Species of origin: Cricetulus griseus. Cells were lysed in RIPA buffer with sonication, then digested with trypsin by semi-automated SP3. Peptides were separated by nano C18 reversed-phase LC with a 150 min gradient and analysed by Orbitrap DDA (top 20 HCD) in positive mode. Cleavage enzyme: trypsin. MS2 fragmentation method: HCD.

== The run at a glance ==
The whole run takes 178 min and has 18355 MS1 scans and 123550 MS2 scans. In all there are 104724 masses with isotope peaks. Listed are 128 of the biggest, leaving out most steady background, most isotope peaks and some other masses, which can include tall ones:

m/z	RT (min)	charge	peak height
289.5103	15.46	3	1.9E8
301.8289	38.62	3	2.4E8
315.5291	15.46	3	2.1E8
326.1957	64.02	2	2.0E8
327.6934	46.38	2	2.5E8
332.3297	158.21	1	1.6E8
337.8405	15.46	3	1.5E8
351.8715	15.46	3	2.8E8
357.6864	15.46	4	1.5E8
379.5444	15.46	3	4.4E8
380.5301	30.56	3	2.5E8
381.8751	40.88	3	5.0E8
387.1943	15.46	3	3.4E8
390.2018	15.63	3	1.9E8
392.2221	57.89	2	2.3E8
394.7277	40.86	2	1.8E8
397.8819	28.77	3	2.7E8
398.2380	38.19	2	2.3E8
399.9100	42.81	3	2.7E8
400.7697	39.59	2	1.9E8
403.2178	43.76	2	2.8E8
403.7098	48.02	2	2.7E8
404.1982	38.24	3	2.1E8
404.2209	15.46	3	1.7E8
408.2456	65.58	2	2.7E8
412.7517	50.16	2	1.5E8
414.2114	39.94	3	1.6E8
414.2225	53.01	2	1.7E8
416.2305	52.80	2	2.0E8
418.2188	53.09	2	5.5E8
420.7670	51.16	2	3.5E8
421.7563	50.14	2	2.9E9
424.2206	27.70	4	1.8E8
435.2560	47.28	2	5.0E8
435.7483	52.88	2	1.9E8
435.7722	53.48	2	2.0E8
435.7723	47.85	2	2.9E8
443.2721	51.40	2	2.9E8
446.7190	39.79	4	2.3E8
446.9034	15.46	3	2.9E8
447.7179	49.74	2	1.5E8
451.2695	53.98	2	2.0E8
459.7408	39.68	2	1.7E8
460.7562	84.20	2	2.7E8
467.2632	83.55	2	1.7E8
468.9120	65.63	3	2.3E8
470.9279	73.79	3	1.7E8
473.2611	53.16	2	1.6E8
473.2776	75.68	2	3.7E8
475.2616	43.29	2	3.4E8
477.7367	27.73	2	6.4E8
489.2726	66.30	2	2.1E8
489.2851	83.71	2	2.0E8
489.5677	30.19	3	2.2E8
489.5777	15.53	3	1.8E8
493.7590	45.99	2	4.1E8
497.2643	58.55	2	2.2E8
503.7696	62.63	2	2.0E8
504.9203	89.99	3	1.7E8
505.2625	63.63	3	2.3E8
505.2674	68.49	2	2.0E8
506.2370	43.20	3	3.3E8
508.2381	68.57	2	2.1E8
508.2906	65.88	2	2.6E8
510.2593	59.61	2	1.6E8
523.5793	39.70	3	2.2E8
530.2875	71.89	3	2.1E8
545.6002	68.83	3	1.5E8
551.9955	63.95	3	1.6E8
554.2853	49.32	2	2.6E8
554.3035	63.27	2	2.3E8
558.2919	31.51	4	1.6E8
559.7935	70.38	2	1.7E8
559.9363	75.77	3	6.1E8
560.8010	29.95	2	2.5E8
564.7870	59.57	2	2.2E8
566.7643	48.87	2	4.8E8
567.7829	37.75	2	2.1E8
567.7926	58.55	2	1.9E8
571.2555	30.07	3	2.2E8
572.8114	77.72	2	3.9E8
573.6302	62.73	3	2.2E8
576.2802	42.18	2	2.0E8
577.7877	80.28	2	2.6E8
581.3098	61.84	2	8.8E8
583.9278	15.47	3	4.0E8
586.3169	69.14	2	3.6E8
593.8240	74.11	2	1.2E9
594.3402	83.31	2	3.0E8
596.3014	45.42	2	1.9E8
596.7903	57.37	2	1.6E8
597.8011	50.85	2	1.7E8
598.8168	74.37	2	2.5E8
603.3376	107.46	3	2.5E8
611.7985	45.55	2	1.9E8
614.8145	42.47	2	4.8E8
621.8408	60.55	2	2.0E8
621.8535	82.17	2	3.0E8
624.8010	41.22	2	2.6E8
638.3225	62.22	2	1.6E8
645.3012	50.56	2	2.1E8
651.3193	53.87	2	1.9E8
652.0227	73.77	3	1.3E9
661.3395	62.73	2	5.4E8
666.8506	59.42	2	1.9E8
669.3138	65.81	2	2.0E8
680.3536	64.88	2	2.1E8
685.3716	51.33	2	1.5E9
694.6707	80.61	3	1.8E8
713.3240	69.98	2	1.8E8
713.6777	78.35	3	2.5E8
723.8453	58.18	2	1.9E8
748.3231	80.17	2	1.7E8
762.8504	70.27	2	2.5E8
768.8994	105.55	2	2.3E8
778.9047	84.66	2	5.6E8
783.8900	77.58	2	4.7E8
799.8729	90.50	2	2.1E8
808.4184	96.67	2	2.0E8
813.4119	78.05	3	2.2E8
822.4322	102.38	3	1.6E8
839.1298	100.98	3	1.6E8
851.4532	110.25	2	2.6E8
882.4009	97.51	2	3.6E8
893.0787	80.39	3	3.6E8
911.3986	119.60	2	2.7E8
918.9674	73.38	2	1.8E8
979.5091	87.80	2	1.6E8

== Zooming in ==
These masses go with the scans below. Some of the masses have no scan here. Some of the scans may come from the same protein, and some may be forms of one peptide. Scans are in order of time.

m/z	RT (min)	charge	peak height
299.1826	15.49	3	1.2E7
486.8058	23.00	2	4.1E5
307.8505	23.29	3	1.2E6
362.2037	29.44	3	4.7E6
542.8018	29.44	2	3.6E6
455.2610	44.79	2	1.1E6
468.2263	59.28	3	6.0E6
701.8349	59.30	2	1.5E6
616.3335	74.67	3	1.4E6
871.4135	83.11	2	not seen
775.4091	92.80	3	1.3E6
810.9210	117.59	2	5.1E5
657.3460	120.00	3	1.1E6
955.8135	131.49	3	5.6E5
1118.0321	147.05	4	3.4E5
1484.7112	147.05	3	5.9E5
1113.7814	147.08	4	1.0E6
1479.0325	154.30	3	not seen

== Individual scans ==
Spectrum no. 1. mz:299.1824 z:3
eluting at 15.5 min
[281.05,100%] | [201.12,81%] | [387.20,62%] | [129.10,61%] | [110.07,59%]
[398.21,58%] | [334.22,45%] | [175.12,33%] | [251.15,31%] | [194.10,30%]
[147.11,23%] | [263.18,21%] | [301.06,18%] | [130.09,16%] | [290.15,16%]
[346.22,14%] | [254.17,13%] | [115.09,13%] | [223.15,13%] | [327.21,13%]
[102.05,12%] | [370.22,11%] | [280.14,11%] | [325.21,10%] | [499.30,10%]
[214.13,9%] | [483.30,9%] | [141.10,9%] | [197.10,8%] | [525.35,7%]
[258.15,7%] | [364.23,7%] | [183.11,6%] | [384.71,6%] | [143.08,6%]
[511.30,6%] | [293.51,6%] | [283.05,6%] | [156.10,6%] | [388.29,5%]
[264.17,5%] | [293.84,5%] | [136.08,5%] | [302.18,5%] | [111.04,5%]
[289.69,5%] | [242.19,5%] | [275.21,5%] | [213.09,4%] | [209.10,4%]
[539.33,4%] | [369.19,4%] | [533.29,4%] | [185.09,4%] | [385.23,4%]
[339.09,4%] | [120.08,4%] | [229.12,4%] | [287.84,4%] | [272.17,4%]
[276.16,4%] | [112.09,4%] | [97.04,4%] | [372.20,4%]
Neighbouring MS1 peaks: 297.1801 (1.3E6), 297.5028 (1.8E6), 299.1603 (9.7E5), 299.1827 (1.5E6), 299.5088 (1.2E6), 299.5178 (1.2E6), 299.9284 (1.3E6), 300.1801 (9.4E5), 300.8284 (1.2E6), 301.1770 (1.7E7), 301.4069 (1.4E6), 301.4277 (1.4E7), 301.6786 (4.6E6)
Annotated peaks: 147.11 is y1+, 275.21 is y2+, 388.29 is y3+, 525.35 is y4+, 263.18 is y4++, 334.22 is y6++, 229.12 is b2+, 129.10 is y1-H2O+, 130.09 is y1-NH3+, 201.12 is a2+, 293.51 is p-NH3+++, 280.14 is int. AAH, 110.07 is imm H
Candidates, best first:
1. DIAAHIKK, probability 98%
Source protein: Dynein light chain (LOC103159222, A0A3L7HMN9)

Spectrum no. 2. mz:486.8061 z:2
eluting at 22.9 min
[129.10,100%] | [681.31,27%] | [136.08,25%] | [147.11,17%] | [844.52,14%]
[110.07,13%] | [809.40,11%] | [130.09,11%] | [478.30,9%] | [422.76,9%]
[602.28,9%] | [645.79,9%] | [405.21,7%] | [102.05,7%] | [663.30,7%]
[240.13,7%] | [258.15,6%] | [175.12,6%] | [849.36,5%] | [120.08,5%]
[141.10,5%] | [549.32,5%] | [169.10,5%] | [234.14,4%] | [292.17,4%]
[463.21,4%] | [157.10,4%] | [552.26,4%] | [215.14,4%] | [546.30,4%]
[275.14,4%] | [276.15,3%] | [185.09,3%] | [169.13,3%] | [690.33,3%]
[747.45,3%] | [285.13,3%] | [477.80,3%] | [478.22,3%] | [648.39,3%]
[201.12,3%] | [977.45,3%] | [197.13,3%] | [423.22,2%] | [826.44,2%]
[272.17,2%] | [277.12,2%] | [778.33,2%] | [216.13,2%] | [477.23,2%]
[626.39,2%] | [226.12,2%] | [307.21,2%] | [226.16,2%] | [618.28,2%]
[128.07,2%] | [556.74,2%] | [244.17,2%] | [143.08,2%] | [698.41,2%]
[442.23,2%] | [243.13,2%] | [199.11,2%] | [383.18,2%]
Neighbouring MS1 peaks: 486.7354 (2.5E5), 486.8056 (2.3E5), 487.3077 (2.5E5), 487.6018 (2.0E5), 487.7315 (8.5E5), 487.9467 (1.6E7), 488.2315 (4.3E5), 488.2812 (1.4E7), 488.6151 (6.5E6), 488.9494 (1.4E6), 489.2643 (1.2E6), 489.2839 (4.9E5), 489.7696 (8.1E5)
Annotated peaks: 147.11 is y1+, 234.14 is y2+, 549.32 is y5+, 648.39 is y6+, 844.52 is y8+, 422.76 is y8++, 226.16 is b2+, 626.39 is b6+, 129.10 is y1-H2O+, 130.09 is y1-NH3+, 216.13 is y2-H2O+, 307.21 is b3-H2O+, 477.80 is p-H2O++, 478.30 is p-NH3++
Candidates, best first:
1. KPVVTTISK, probability 99%
Source protein: Cystine/glutamate transporter (H671_1g3489, A0A098KXA9)
Probably mixed in: YKEEFEK, 2+, precursor 486.74. Ions: 276.15 is y2+, 292.17 is b2+, 423.22 is y3+, 552.26 is y4+, 681.31 is y5+, 809.40 is y6+

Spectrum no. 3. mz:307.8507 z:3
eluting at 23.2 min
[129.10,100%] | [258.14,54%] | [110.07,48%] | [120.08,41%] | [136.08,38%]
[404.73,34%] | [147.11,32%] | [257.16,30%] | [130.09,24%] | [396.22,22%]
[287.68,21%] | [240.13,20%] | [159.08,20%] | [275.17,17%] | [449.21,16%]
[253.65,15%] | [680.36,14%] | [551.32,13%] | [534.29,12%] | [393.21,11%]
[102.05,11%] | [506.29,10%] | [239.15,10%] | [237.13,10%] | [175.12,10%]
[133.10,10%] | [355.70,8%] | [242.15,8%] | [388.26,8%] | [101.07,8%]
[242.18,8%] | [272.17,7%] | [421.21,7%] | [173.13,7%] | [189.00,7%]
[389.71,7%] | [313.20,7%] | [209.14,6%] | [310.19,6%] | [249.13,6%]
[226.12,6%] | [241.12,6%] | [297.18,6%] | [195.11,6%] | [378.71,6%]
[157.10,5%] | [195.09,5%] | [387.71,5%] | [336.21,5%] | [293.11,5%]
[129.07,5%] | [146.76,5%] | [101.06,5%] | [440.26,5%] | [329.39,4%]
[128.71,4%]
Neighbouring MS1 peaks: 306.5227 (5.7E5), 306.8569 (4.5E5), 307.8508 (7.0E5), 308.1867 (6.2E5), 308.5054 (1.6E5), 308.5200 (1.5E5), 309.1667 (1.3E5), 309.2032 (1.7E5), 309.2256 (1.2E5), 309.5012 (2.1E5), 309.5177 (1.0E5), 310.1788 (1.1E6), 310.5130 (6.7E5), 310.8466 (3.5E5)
Annotated peaks: 147.11 is y1+, 275.17 is y2+, 388.26 is y3+, 551.32 is y4+, 680.36 is y5+, 404.73 is y6++, 242.18 is b2+, 534.29 is b4+, 129.10 is y1-H2O+, 130.09 is y1-NH3+, 257.16 is y2-H2O+, 258.14 is y2-NH3+, 396.22 is y6-NH3++, 506.29 is a4+, 421.21 is int. KEY, 101.07 is imm Q, 102.05 is imm E, 136.08 is imm Y
Candidates, best first:
1. IKEYIQK, probability 99%
Source protein: Ubiquitin-conjugating enzyme E2 H (Ube2h, A0A8C2MWL1)

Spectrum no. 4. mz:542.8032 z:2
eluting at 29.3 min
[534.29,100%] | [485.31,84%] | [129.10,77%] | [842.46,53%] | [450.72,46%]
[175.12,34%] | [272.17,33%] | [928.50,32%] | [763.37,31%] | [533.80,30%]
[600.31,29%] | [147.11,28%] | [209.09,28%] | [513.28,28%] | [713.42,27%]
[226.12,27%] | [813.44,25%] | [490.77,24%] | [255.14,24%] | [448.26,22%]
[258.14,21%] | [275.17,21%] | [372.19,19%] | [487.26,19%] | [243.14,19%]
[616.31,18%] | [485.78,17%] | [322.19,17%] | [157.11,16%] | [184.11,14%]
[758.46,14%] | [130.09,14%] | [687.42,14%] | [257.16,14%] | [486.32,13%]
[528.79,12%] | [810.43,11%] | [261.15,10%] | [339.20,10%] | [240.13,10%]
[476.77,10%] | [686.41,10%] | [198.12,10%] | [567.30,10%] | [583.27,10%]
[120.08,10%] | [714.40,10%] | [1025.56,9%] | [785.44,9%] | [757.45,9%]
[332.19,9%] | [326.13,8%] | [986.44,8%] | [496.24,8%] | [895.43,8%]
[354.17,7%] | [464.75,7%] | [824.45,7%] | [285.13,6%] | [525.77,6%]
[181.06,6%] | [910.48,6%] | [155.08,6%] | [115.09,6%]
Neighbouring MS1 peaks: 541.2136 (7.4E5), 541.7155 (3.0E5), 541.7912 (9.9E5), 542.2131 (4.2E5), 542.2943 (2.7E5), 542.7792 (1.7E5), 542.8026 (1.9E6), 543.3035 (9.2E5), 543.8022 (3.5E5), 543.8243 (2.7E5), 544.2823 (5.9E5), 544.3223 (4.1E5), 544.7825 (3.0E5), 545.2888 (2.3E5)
Annotated peaks: 175.12 is y1+, 272.17 is y2+, 928.50 is y8+, 464.75 is y8++, 567.30 is b5+, 813.44 is b7+, 910.48 is b8+, 157.11 is y1-H2O+, 255.14 is y2-NH3+, 372.19 is y6-NH3++, 785.44 is a7+, 533.80 is p-H2O++, 534.29 is p-NH3++, 120.08 is imm F
Candidates, best first:
1. RPANQFVPR, probability 99%
Source protein: Casein kinase II subunit beta (Csnk2b, G3HZG2)
Probably mixed in: MGHAGAIIAGGK, 2+, precursor 541.79. Ions: 147.11 is y1+, 261.15 is y3+, 326.13 is b3+, 332.19 is y4+, 757.45 is y9+

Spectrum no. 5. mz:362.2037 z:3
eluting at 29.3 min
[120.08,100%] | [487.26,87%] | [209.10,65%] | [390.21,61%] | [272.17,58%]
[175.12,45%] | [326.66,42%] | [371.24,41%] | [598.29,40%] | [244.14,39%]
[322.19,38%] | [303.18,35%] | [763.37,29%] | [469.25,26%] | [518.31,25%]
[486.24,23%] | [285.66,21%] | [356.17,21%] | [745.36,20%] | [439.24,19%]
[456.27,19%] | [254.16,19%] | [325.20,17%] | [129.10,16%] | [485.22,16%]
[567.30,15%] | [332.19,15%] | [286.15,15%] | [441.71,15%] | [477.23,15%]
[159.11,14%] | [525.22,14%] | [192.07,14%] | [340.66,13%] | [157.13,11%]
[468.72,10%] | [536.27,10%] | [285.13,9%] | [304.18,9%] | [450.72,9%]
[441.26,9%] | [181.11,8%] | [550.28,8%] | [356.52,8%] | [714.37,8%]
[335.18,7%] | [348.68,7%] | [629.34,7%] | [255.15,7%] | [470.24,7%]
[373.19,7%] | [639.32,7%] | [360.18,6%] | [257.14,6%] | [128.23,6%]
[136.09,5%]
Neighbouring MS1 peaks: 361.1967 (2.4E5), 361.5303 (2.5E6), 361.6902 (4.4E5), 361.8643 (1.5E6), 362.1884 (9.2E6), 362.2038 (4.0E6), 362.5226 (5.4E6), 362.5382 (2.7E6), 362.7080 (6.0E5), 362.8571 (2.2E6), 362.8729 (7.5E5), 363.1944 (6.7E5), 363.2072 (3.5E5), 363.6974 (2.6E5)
Same neutral mass as scan 4, in a different charge state and at about the same time. Recurring here: scan 4's b5+, y1+ and y2+.
Annotated peaks: 175.12 is y1+, 272.17 is y2+, 371.24 is y3+, 518.31 is y4+, 254.16 is b2+, 325.20 is b3+, 439.24 is b4+, 567.30 is b5+, 714.37 is b6+, 255.15 is y2-NH3+, 629.34 is y5-NH3+, 550.28 is b5-NH3+, 348.68 is b6-H2O++, 120.08 is imm F
Candidates, best first:
1. RPANQFVPR, probability 99%
Source protein: Casein kinase II subunit beta (Csnk2b, G3HZG2)
Probably mixed in: LAHFEPSQR, 3+, precursor 362.19. Ions: 303.18 is y2+, 322.19 is b3+, 390.21 is y3+, 469.25 is b4+, 487.26 is y4+, 598.29 is b5+

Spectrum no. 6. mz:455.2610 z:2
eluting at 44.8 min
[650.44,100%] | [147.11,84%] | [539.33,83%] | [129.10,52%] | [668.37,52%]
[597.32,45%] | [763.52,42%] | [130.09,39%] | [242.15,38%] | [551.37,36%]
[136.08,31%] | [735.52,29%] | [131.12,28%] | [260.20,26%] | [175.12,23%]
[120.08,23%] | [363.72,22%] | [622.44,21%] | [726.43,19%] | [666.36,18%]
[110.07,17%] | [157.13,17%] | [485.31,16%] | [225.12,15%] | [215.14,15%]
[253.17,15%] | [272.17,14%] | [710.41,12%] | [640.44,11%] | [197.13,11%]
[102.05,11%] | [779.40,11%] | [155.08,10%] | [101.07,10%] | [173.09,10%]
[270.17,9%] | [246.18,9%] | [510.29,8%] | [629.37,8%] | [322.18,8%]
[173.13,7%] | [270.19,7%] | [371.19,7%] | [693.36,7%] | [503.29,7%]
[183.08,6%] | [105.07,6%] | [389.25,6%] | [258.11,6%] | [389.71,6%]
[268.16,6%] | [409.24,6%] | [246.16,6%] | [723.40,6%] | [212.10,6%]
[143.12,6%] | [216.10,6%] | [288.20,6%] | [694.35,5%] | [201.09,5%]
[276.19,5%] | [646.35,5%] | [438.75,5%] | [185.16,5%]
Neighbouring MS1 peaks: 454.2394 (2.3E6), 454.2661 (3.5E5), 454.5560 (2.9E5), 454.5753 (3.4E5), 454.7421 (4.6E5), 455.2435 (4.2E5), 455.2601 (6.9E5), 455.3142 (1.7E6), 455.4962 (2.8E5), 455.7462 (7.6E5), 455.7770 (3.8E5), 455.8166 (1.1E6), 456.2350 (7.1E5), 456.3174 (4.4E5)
Annotated peaks: 175.12 is y1+, 272.17 is y2+, 539.33 is y5+, 270.17 is y5++, 668.37 is y6+, 242.15 is b2+, 371.19 is b3+, 779.40 is y7-NH3+, 389.71 is y7-H2O++, 225.12 is b2-NH3+, 268.16 is int. PAV, 101.07 is imm Q, 102.05 is imm E
Candidates, best first:
1. LQEPAVPR, probability 95%
Source protein: Acyl-CoA dehydrogenase family member 10 (Acad10, G3H290)
Probably mixed in: EAISTYVK, 2+, precursor 455.75. Ions: 147.11 is y1+, 201.09 is b2+, 246.18 is y2+, 409.24 is y3+, 510.29 is y4+, 597.32 is y5+, 710.41 is y6+

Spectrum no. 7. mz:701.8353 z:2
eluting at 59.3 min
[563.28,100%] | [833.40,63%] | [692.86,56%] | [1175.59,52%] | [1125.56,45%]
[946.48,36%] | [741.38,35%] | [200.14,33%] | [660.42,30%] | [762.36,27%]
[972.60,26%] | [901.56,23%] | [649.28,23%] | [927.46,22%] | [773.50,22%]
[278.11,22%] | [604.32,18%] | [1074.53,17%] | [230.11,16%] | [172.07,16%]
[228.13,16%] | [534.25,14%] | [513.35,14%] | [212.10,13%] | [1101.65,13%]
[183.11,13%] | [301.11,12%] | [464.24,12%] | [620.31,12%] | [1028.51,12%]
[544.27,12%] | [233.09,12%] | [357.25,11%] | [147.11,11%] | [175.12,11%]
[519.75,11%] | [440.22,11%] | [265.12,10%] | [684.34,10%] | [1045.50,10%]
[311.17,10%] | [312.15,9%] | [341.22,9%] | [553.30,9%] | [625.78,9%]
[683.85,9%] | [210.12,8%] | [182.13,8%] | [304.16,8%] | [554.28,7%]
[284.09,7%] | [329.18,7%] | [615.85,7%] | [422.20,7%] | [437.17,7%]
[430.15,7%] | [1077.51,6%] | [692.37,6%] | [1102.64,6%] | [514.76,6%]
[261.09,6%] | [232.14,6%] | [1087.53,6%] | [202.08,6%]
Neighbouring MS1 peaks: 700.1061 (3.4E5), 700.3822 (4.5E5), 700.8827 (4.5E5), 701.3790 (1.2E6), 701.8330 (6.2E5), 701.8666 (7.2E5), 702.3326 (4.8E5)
Annotated peaks: 175.12 is y1+, 232.14 is y2+, 604.32 is y5+, 741.38 is y6+, 927.46 is y7+, 464.24 is y7++, 1028.51 is y8+, 514.76 is y8++, 1125.56 is y9+, 563.28 is y9++, 620.31 is y10++, 278.11 is b2+, 554.28 is y9-H2O++, 261.09 is b2-NH3+
Candidates, best first:
1. YNPTWHC(+57.02)IVGR, probability 99%
Source protein: Dynein light chain (LOC103159222, A0A3L7HMN9)
Probably mixed in: GNEEAQIFRPLK, 2+, precursor 701.38. Ions: 147.11 is y1+, 172.07 is b2+, 301.11 is b3+, 357.25 is y3+, 430.15 is b4+, 513.35 is y4+, 660.42 is y5+, 773.50 is y6+, 901.56 is y7+, 972.60 is y8+, 1045.50 is b9+

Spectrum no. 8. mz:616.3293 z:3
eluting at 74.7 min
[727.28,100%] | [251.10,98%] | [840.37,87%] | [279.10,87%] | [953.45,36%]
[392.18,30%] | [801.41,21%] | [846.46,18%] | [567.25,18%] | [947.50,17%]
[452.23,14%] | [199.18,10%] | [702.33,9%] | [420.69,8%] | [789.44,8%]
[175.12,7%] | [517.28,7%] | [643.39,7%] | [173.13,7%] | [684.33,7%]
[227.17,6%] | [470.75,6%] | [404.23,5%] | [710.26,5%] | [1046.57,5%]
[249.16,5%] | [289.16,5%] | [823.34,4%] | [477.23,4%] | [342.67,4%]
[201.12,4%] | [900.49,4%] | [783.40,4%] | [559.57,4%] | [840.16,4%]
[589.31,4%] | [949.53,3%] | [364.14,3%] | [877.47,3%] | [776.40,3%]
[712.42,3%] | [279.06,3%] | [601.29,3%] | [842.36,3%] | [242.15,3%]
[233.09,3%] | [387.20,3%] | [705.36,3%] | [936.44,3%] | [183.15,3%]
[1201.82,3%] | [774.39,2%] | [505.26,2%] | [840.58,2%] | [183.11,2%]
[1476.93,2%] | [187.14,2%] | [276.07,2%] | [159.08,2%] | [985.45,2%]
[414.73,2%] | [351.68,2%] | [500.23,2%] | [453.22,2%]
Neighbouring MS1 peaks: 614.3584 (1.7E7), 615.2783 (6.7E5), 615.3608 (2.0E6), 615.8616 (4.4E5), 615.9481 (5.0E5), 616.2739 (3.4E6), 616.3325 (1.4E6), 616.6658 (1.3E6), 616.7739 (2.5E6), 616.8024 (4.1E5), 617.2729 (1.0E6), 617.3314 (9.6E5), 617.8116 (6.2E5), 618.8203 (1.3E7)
Annotated peaks: 589.31 is y5+, 789.44 is y7+, 846.46 is y8+, 947.50 is y9+, 1046.57 is y10+, 601.29 is b5+, 702.33 is b6+, 351.68 is b6++, 801.41 is b7+, 900.49 is b8+, 414.73 is y8-H2O++, 684.33 is b6-H2O+, 342.67 is b6-H2O++, 783.40 is b7-H2O+
Candidates, best first:
1. KQNTETVVTGSLDDLVK, probability 90%
Source protein: Superkiller complex protein 8 (H671_4g11830, A0A061I8X0)

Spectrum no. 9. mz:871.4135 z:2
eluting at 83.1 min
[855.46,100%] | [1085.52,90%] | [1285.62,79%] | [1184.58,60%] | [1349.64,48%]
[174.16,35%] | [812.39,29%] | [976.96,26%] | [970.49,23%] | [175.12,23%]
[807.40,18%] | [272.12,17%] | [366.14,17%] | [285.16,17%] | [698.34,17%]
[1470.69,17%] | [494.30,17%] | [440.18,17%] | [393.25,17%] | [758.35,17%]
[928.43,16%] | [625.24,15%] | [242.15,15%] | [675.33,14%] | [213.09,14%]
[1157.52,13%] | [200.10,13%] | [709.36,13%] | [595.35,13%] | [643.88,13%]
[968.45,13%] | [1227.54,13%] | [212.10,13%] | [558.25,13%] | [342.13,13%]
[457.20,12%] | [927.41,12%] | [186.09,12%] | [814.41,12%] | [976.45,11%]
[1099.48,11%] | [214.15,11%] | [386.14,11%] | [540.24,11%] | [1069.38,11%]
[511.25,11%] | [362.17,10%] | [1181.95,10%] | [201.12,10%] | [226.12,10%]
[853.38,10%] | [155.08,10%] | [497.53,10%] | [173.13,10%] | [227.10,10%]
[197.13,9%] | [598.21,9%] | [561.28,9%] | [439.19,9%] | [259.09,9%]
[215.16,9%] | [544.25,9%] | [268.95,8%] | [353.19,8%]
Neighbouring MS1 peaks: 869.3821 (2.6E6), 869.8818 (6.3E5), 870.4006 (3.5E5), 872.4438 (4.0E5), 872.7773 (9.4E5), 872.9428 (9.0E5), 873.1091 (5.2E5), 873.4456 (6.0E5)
Annotated peaks: 393.25 is y3+, 494.30 is y4+, 595.35 is y5+, 855.46 is y7+, 970.49 is y8+, 1085.52 is y9+, 1184.58 is y10+, 1285.62 is y11+, 1470.69 is y13+, 272.12 is b3+, 457.20 is b5+, 558.25 is b6+, 698.34 is y12-H2O++, 439.19 is b5-H2O+, 440.18 is b5-NH3+, 540.24 is b6-H2O+, 173.13 is int. TV-CO, 186.09 is int. GQ, 201.12 is int. TV, 213.09 is int. DP, 285.16 is int. VGQ, 362.17 is int. PYT, 709.36 is int. PYTTFV
Candidates, best first:
1. GDVGQTVDDPYTTFVK, probability 99%
Source protein: Cofilin 1, non-muscle (Cfl1, G3IDM2)

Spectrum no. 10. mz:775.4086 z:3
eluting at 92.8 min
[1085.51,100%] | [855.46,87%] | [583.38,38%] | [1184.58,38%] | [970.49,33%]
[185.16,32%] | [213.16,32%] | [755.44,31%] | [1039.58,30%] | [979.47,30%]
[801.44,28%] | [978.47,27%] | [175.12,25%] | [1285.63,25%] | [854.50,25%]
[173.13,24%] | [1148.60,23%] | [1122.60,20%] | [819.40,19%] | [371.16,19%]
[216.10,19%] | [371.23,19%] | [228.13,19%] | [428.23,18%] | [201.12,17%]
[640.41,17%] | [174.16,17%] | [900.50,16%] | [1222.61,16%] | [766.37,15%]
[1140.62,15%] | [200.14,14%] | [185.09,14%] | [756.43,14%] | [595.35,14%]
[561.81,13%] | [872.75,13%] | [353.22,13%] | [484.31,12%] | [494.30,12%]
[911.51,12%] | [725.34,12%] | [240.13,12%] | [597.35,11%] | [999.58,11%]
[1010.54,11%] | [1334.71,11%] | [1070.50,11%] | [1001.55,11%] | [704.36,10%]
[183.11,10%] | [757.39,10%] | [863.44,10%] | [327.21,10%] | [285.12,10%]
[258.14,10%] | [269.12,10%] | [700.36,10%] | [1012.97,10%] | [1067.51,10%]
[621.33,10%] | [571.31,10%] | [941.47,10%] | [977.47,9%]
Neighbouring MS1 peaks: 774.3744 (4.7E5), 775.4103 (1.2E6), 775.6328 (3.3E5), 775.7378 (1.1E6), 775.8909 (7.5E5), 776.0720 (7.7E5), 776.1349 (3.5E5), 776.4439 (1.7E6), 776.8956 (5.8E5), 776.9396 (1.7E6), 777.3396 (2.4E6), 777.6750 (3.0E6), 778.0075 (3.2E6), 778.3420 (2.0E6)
Relative to scan 9, this peptide measures about 582.39 Da heavier. Shared peaks include scan 9's y4+, y5+, y7+, y8+, y9+, y10+ and y11+. Shifted by that mass: scan 9's b3+ to 854.50 (b8+ here), b5+ to 1039.58 (b10+ here), b6+ to 1140.62 (b11+ here).
Annotated peaks: 494.30 is y4+, 595.35 is y5+, 855.46 is y7+, 428.23 is y7++, 970.49 is y8+, 1085.51 is y9+, 1184.58 is y10+, 1285.63 is y11+, 258.14 is b2+, 371.23 is b3+, 484.31 is b4+, 583.38 is b5+, 755.44 is b7+, 854.50 is b8+, 911.51 is b9+, 1039.58 is b10+, 1140.62 is b11+, 1067.51 is y9-H2O+, 240.13 is b2-H2O+, 353.22 is b3-H2O+, 561.81 is b11-H2O++, 173.13 is int. TV-CO, 183.11 is int. TV-H2O, 185.16 is int. LV-CO, 201.12 is int. TV, 213.16 is int. LV
Candidates, best first:
1. KEILVGDVGQTVDDPYTTFVK, probability 90%
Source protein: Cofilin 1, non-muscle (Cfl1, G3IDM2)

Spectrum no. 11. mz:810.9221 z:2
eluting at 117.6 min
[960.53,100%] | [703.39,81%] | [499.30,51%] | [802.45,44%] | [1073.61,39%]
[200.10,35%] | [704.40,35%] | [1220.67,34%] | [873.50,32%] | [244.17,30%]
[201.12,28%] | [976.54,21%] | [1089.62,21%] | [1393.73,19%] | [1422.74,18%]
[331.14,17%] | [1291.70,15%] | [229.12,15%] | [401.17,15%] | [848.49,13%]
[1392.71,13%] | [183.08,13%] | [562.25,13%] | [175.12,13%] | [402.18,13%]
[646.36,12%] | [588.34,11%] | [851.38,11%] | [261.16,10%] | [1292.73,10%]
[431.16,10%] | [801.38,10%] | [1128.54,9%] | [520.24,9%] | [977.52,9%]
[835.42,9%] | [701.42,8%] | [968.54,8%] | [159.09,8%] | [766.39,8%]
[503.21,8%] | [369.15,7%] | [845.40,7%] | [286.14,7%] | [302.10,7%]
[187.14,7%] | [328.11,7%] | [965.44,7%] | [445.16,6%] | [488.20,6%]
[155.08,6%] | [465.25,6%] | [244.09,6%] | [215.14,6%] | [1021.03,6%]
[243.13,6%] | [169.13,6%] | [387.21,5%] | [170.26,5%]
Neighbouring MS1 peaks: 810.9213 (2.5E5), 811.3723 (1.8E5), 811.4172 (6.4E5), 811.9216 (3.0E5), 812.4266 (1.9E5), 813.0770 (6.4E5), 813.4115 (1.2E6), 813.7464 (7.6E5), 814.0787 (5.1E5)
Annotated peaks: 175.12 is y1+, 499.30 is y4+, 646.36 is y5+, 703.39 is y6+, 802.45 is y7+, 873.50 is y8+, 960.53 is y9+, 1073.61 is y10+, 1220.67 is y11+, 1392.71 is y13+, 229.12 is b2+, 286.14 is b3+, 401.17 is b4+, 801.38 is b8-H2O+, 201.12 is a2+, 261.16 is int. FL, 302.10 is int. EGD
Candidates, best first:
1. VEGDFLSAVGFPLNR, probability 99%
Source protein: N-acetylserotonin O-methyltransferase-like protein (A0A8C2LRH6)

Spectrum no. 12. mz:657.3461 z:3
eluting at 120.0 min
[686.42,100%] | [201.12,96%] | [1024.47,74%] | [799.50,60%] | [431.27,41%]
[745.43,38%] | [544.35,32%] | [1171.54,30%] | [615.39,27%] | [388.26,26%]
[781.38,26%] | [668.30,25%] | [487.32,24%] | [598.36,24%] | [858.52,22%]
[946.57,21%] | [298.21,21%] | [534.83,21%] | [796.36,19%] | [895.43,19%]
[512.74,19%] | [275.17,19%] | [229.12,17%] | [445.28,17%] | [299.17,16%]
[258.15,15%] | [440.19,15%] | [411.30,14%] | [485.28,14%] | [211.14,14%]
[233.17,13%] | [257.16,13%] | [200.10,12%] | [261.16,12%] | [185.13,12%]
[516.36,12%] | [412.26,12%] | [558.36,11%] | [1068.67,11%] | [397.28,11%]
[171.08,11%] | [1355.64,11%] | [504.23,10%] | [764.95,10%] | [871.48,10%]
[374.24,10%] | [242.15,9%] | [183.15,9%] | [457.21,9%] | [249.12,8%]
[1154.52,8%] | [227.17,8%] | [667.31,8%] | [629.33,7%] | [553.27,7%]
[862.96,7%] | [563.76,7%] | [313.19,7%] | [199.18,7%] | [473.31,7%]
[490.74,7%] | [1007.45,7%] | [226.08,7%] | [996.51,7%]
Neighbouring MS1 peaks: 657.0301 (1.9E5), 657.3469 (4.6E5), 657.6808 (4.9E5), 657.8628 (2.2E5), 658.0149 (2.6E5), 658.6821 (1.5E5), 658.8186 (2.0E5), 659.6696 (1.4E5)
Annotated peaks: 275.17 is y2+, 388.26 is y3+, 487.32 is y4+, 615.39 is y5+, 686.42 is y6+, 799.50 is y7+, 946.57 is y8+, 229.12 is b2+, 668.30 is b6+, 781.38 is b7+, 895.43 is b8+, 1024.47 is b9+, 512.74 is b9++, 1171.54 is b10+, 257.16 is y2-H2O+, 258.15 is y2-NH3+, 598.36 is y5-NH3+, 862.96 is y15-NH3++, 504.23 is b9-NH3++, 201.12 is a2+, 185.13 is int. LA, 200.10 is int. AQ, 233.17 is int. FL-CO, 242.15 is int. QL, 261.16 is int. FL, 299.17 is int. AQV, 313.19 is int. LAQ, 412.26 is int. LAQV, 440.19 is int. SSHQ
Candidates, best first:
1. DLSSHQLNEFLAQVLQK, probability 99%
Source protein: Leukotriene A(4) hydrolase (Lta4h, A0A3L7IHY9)

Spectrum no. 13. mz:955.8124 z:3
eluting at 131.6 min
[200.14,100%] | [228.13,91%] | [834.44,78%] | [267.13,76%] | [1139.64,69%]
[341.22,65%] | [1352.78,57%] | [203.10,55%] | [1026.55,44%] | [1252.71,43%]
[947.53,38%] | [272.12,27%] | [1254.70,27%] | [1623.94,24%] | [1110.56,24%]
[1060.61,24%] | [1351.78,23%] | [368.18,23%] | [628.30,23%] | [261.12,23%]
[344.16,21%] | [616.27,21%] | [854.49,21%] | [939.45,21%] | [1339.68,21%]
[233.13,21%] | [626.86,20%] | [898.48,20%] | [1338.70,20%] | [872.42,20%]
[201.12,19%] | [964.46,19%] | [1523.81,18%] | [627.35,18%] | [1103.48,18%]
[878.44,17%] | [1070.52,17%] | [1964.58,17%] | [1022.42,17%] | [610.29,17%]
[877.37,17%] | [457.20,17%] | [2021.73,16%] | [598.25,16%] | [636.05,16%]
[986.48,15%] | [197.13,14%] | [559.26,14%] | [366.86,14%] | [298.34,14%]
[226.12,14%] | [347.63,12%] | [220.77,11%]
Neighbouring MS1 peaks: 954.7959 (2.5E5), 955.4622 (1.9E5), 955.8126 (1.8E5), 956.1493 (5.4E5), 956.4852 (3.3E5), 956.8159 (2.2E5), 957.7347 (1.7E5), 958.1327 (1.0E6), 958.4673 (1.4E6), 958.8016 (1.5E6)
Annotated peaks: 267.13 is y2+, 368.18 is y3+, 628.30 is y5+, 228.13 is b2+, 341.22 is b3+, 1026.55 is b9+, 1139.64 is b10+, 1252.71 is b11+, 626.86 is b11++, 1351.78 is b12+, 1523.81 is b14+, 610.29 is y5-H2O+, 1110.56 is b21-H2O++, 200.14 is a2+, 201.12 is int. TV, 203.10 is int. TT, 233.13 is int. PY-CO, 261.12 is int. PY, 272.12 is int. VGD
Candidates, best first:
1. NIILEEGKEILVGDVGQTVDDPYTTF, probability 90%
Source protein: Cofilin 1, non-muscle (Cfl1, G3IDM2)

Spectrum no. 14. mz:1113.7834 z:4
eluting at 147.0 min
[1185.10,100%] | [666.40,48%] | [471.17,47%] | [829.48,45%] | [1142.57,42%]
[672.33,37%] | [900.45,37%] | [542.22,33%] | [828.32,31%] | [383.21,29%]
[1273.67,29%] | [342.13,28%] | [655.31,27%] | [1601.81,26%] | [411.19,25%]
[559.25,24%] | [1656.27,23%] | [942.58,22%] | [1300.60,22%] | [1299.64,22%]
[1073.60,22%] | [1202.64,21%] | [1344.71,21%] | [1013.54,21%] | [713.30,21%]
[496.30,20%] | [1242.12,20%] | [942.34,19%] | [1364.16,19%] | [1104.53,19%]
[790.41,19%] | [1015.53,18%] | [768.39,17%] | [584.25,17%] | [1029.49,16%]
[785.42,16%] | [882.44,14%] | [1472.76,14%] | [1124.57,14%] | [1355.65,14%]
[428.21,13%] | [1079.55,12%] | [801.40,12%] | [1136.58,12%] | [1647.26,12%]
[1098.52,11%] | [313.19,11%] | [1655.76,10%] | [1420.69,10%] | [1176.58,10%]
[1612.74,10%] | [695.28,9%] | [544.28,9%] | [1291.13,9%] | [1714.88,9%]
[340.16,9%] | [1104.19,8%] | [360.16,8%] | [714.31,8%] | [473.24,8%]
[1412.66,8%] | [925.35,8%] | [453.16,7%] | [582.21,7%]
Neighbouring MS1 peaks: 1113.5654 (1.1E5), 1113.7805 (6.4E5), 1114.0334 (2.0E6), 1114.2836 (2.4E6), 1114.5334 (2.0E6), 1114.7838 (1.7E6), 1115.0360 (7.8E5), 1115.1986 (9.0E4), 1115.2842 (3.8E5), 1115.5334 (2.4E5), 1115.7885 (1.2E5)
Annotated peaks: 383.21 is y3+, 496.30 is y4+, 666.40 is y6+, 829.48 is y7+, 1073.60 is y9+, 1202.64 is y10+, 1273.67 is y11+, 1344.71 is y12+, 1472.76 is y13+, 1601.81 is y14+, 801.40 is y14++, 1714.88 is y15+, 1015.53 is y18++, 1079.55 is y19++, 1136.58 is y20++, 1185.10 is y21++, 790.41 is y21+++, 1242.12 is y22++, 1299.64 is y23++, 1364.16 is y24++, 1420.69 is y25++, 1655.76 is y29++, 1104.19 is y29+++, 313.19 is b3+, 428.21 is b4+, 559.25 is b5+, 672.33 is b6+, 785.42 is b7+, 900.45 is b8+, 1013.54 is b9+, 1142.57 is b10+, 1612.74 is b14+, 1176.58 is y21-NH3++, 1291.13 is y23-NH3++, 1355.65 is y24-NH3++, 1647.26 is y29-NH3++, 411.19 is b4-NH3+, 542.22 is b5-NH3+, 655.31 is b6-NH3+, 768.39 is b7-NH3+, 882.44 is b8-H2O+, 1124.57 is b10-H2O+, 340.16 is int. PNQ, 342.13 is int. EPD, 360.16 is int. LDM, 471.17 is int. EPDE, 473.24 is int. LDMI, 713.30 is int. PDEELE, 1104.53 is y29+++ isotope, 1656.27 is y29++ isotope
Candidates, best first:
1. QALDMILDLEPDEELEDNPNQSDLIEQAAEMLYGLIHAR, probability 99%
Source protein: Casein kinase II subunit beta (Csnk2b, G3HZG2)

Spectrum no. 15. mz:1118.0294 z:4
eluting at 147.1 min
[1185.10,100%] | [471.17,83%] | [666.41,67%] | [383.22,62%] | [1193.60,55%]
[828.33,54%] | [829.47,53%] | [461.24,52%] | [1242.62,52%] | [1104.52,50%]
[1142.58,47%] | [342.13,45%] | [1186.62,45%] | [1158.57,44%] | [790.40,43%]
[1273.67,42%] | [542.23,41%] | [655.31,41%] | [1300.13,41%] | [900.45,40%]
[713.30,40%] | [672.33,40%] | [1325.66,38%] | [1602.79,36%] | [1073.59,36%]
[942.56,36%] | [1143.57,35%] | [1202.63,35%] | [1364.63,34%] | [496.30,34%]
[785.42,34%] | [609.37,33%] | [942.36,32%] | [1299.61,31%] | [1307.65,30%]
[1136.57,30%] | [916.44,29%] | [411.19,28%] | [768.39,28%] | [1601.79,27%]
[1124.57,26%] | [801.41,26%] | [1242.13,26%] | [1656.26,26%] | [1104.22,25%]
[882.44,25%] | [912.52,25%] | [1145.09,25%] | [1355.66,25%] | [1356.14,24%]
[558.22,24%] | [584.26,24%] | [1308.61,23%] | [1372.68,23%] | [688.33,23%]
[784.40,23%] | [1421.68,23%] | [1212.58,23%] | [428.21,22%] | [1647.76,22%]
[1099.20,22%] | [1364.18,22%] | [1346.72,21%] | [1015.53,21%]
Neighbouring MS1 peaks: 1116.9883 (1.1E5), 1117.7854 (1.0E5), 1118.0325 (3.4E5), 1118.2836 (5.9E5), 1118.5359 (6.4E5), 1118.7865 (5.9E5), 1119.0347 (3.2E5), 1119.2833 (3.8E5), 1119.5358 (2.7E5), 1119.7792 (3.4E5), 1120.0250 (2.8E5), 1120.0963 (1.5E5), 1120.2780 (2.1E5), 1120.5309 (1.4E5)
Relative to scan 14, the neutral mass is about 16.98 Da heavier. The peaks in common include scan 14's y10+, y11+, y14+, y14++, y18++, y20++, y21++ and y21+++.
Annotated peaks: 383.22 is y3+, 496.30 is y4+, 666.41 is y6+, 829.47 is y7+, 942.56 is y8+, 1073.59 is y9+, 1202.63 is y10+, 1273.67 is y11+, 1601.79 is y14+, 801.41 is y14++, 1015.53 is y18++, 1136.57 is y20++, 1185.10 is y21++, 790.40 is y21+++, 1242.62 is y22++, 1300.13 is y23++, 1364.63 is y24++, 428.21 is b4+, 672.33 is b6+, 785.42 is b7+, 900.45 is b8+, 1142.58 is b10+, 1355.66 is y24-H2O++, 1356.14 is y24-NH3++, 411.19 is b4-NH3+, 542.23 is b5-NH3+, 655.31 is b6-NH3+, 768.39 is b7-NH3+, 882.44 is b8-H2O+, 1124.57 is b10-H2O+, 1602.79 is y14+ isotope
Candidates, best first:
1. QALDMILDLEP(+15.99)DEELEDN(+0.98)PNQSDLIEQAAEMLYGLIHAR, probability 80%
2. QALDM(+15.99)ILDLEPDEELEDN(+0.98)PNQSDLIEQAAEMLYGLIHAR, probability 15%
Localization is not certain.
Source protein: Casein kinase II subunit beta (Csnk2b, G3HZG2)

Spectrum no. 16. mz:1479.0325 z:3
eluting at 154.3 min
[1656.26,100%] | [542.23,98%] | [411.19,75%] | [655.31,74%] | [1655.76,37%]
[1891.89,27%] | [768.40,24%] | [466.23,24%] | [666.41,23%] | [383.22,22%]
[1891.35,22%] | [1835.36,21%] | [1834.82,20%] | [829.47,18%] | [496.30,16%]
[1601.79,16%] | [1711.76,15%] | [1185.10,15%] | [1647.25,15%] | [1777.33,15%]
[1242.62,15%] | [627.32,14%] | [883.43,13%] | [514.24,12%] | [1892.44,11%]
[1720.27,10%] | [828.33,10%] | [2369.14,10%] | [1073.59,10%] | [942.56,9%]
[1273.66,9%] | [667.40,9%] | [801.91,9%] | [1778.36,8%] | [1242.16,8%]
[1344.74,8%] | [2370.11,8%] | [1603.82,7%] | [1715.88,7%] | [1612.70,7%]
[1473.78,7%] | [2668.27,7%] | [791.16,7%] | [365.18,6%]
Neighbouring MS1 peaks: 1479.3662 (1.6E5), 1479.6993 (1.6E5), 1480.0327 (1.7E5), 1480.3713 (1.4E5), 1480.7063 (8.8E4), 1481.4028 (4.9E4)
Compared with scan 14, this peptide measures about 17.03 Da lighter. Recurring here: scan 14's y6+, y7+, y9+, y11+, y12+, y14+, y21++ and y29++. Shifted by that mass: scan 14's b4+ to 411.19, b5+ to 542.23, b6+ to 655.31, b7+ to 768.40, b8+ to 883.43.
Annotated peaks: 383.22 is y3+, 496.30 is y4+, 666.41 is y6+, 829.47 is y7+, 942.56 is y8+, 1073.59 is y9+, 1273.66 is y11+, 1344.74 is y12+, 1601.79 is y14+, 1185.10 is y21++, 1655.76 is y29++, 1720.27 is y30++, 411.19 is b4+, 542.23 is b5+, 655.31 is b6+, 768.40 is b7+, 883.43 is b8+, 1647.25 is y29-NH3++, 1711.76 is y30-NH3++, 627.32 is a6+, 1656.26 is y29++ isotope
Candidates, best first:
1. (-17.03)-QALDMILDLEPDEELEDNPNQSDLIEQAAEMLYGLIHAR, probability 90%
Source protein: Casein kinase II subunit beta (Csnk2b, G3HZG2)

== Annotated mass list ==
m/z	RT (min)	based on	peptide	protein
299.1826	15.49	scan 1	DIAAHIKK	Dynein light chain (A0A3L7HMN9)
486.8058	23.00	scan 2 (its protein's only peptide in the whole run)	KPVVTTISK	Cystine/glutamate transporter (A0A098KXA9) (rests on one peptide)
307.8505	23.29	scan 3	IKEYIQK	Ube2h
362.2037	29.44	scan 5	RPANQFVPR	Csnk2b
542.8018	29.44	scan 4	RPANQFVPR	Csnk2b
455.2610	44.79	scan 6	LQEPAVPR	Acad10
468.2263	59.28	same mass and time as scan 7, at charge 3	YNPTWHC(+57.02)IVGR	Dynein light chain (A0A3L7HMN9)
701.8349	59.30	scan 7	YNPTWHC(+57.02)IVGR	Dynein light chain (A0A3L7HMN9)
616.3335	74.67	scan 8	KQNTETVVTGSLDDLVK	Superkiller complex protein 8 (A0A061I8X0)
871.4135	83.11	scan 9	GDVGQTVDDPYTTFVK	Cfl1
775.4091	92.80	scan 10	KEILVGDVGQTVDDPYTTFVK	Cfl1
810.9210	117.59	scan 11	VEGDFLSAVGFPLNR	N-acetylserotonin O-methyltransferase-like protein (A0A8C2LRH6)
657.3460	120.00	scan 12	DLSSHQLNEFLAQVLQK	Lta4h
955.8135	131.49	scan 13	NIILEEGKEILVGDVGQTVDDPYTTF	Cfl1
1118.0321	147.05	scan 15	QALDMILDLEP(+15.99)DEELEDN(+0.98)PNQSDLIEQAAEMLYGLIHAR (site uncertain)	Csnk2b
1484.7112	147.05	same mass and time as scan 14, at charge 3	QALDMILDLEPDEELEDNPNQSDLIEQAAEMLYGLIHAR	Csnk2b
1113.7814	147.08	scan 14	QALDMILDLEPDEELEDNPNQSDLIEQAAEMLYGLIHAR	Csnk2b
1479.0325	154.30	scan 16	(-17.03)-QALDMILDLEPDEELEDNPNQSDLIEQAAEMLYGLIHAR	Csnk2b

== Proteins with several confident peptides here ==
- Scans 1 and 7: 2 peptides of Dynein light chain (LOC103159222, A0A3L7HMN9). These scans cover residues 37-44 and 50-60 of its 89 residues.
- Scans 4, 5, 14, 15 and 16: 2 peptides of Casein kinase II subunit beta (Csnk2b, G3HZG2). These scans cover residues 48-86 and 178-186 of its 215 residues.
- Scans 9, 10 and 13: 3 peptides of Cofilin 1, non-muscle (Cfl1, G3IDM2). These scans cover residues 46-73 of its 166 residues.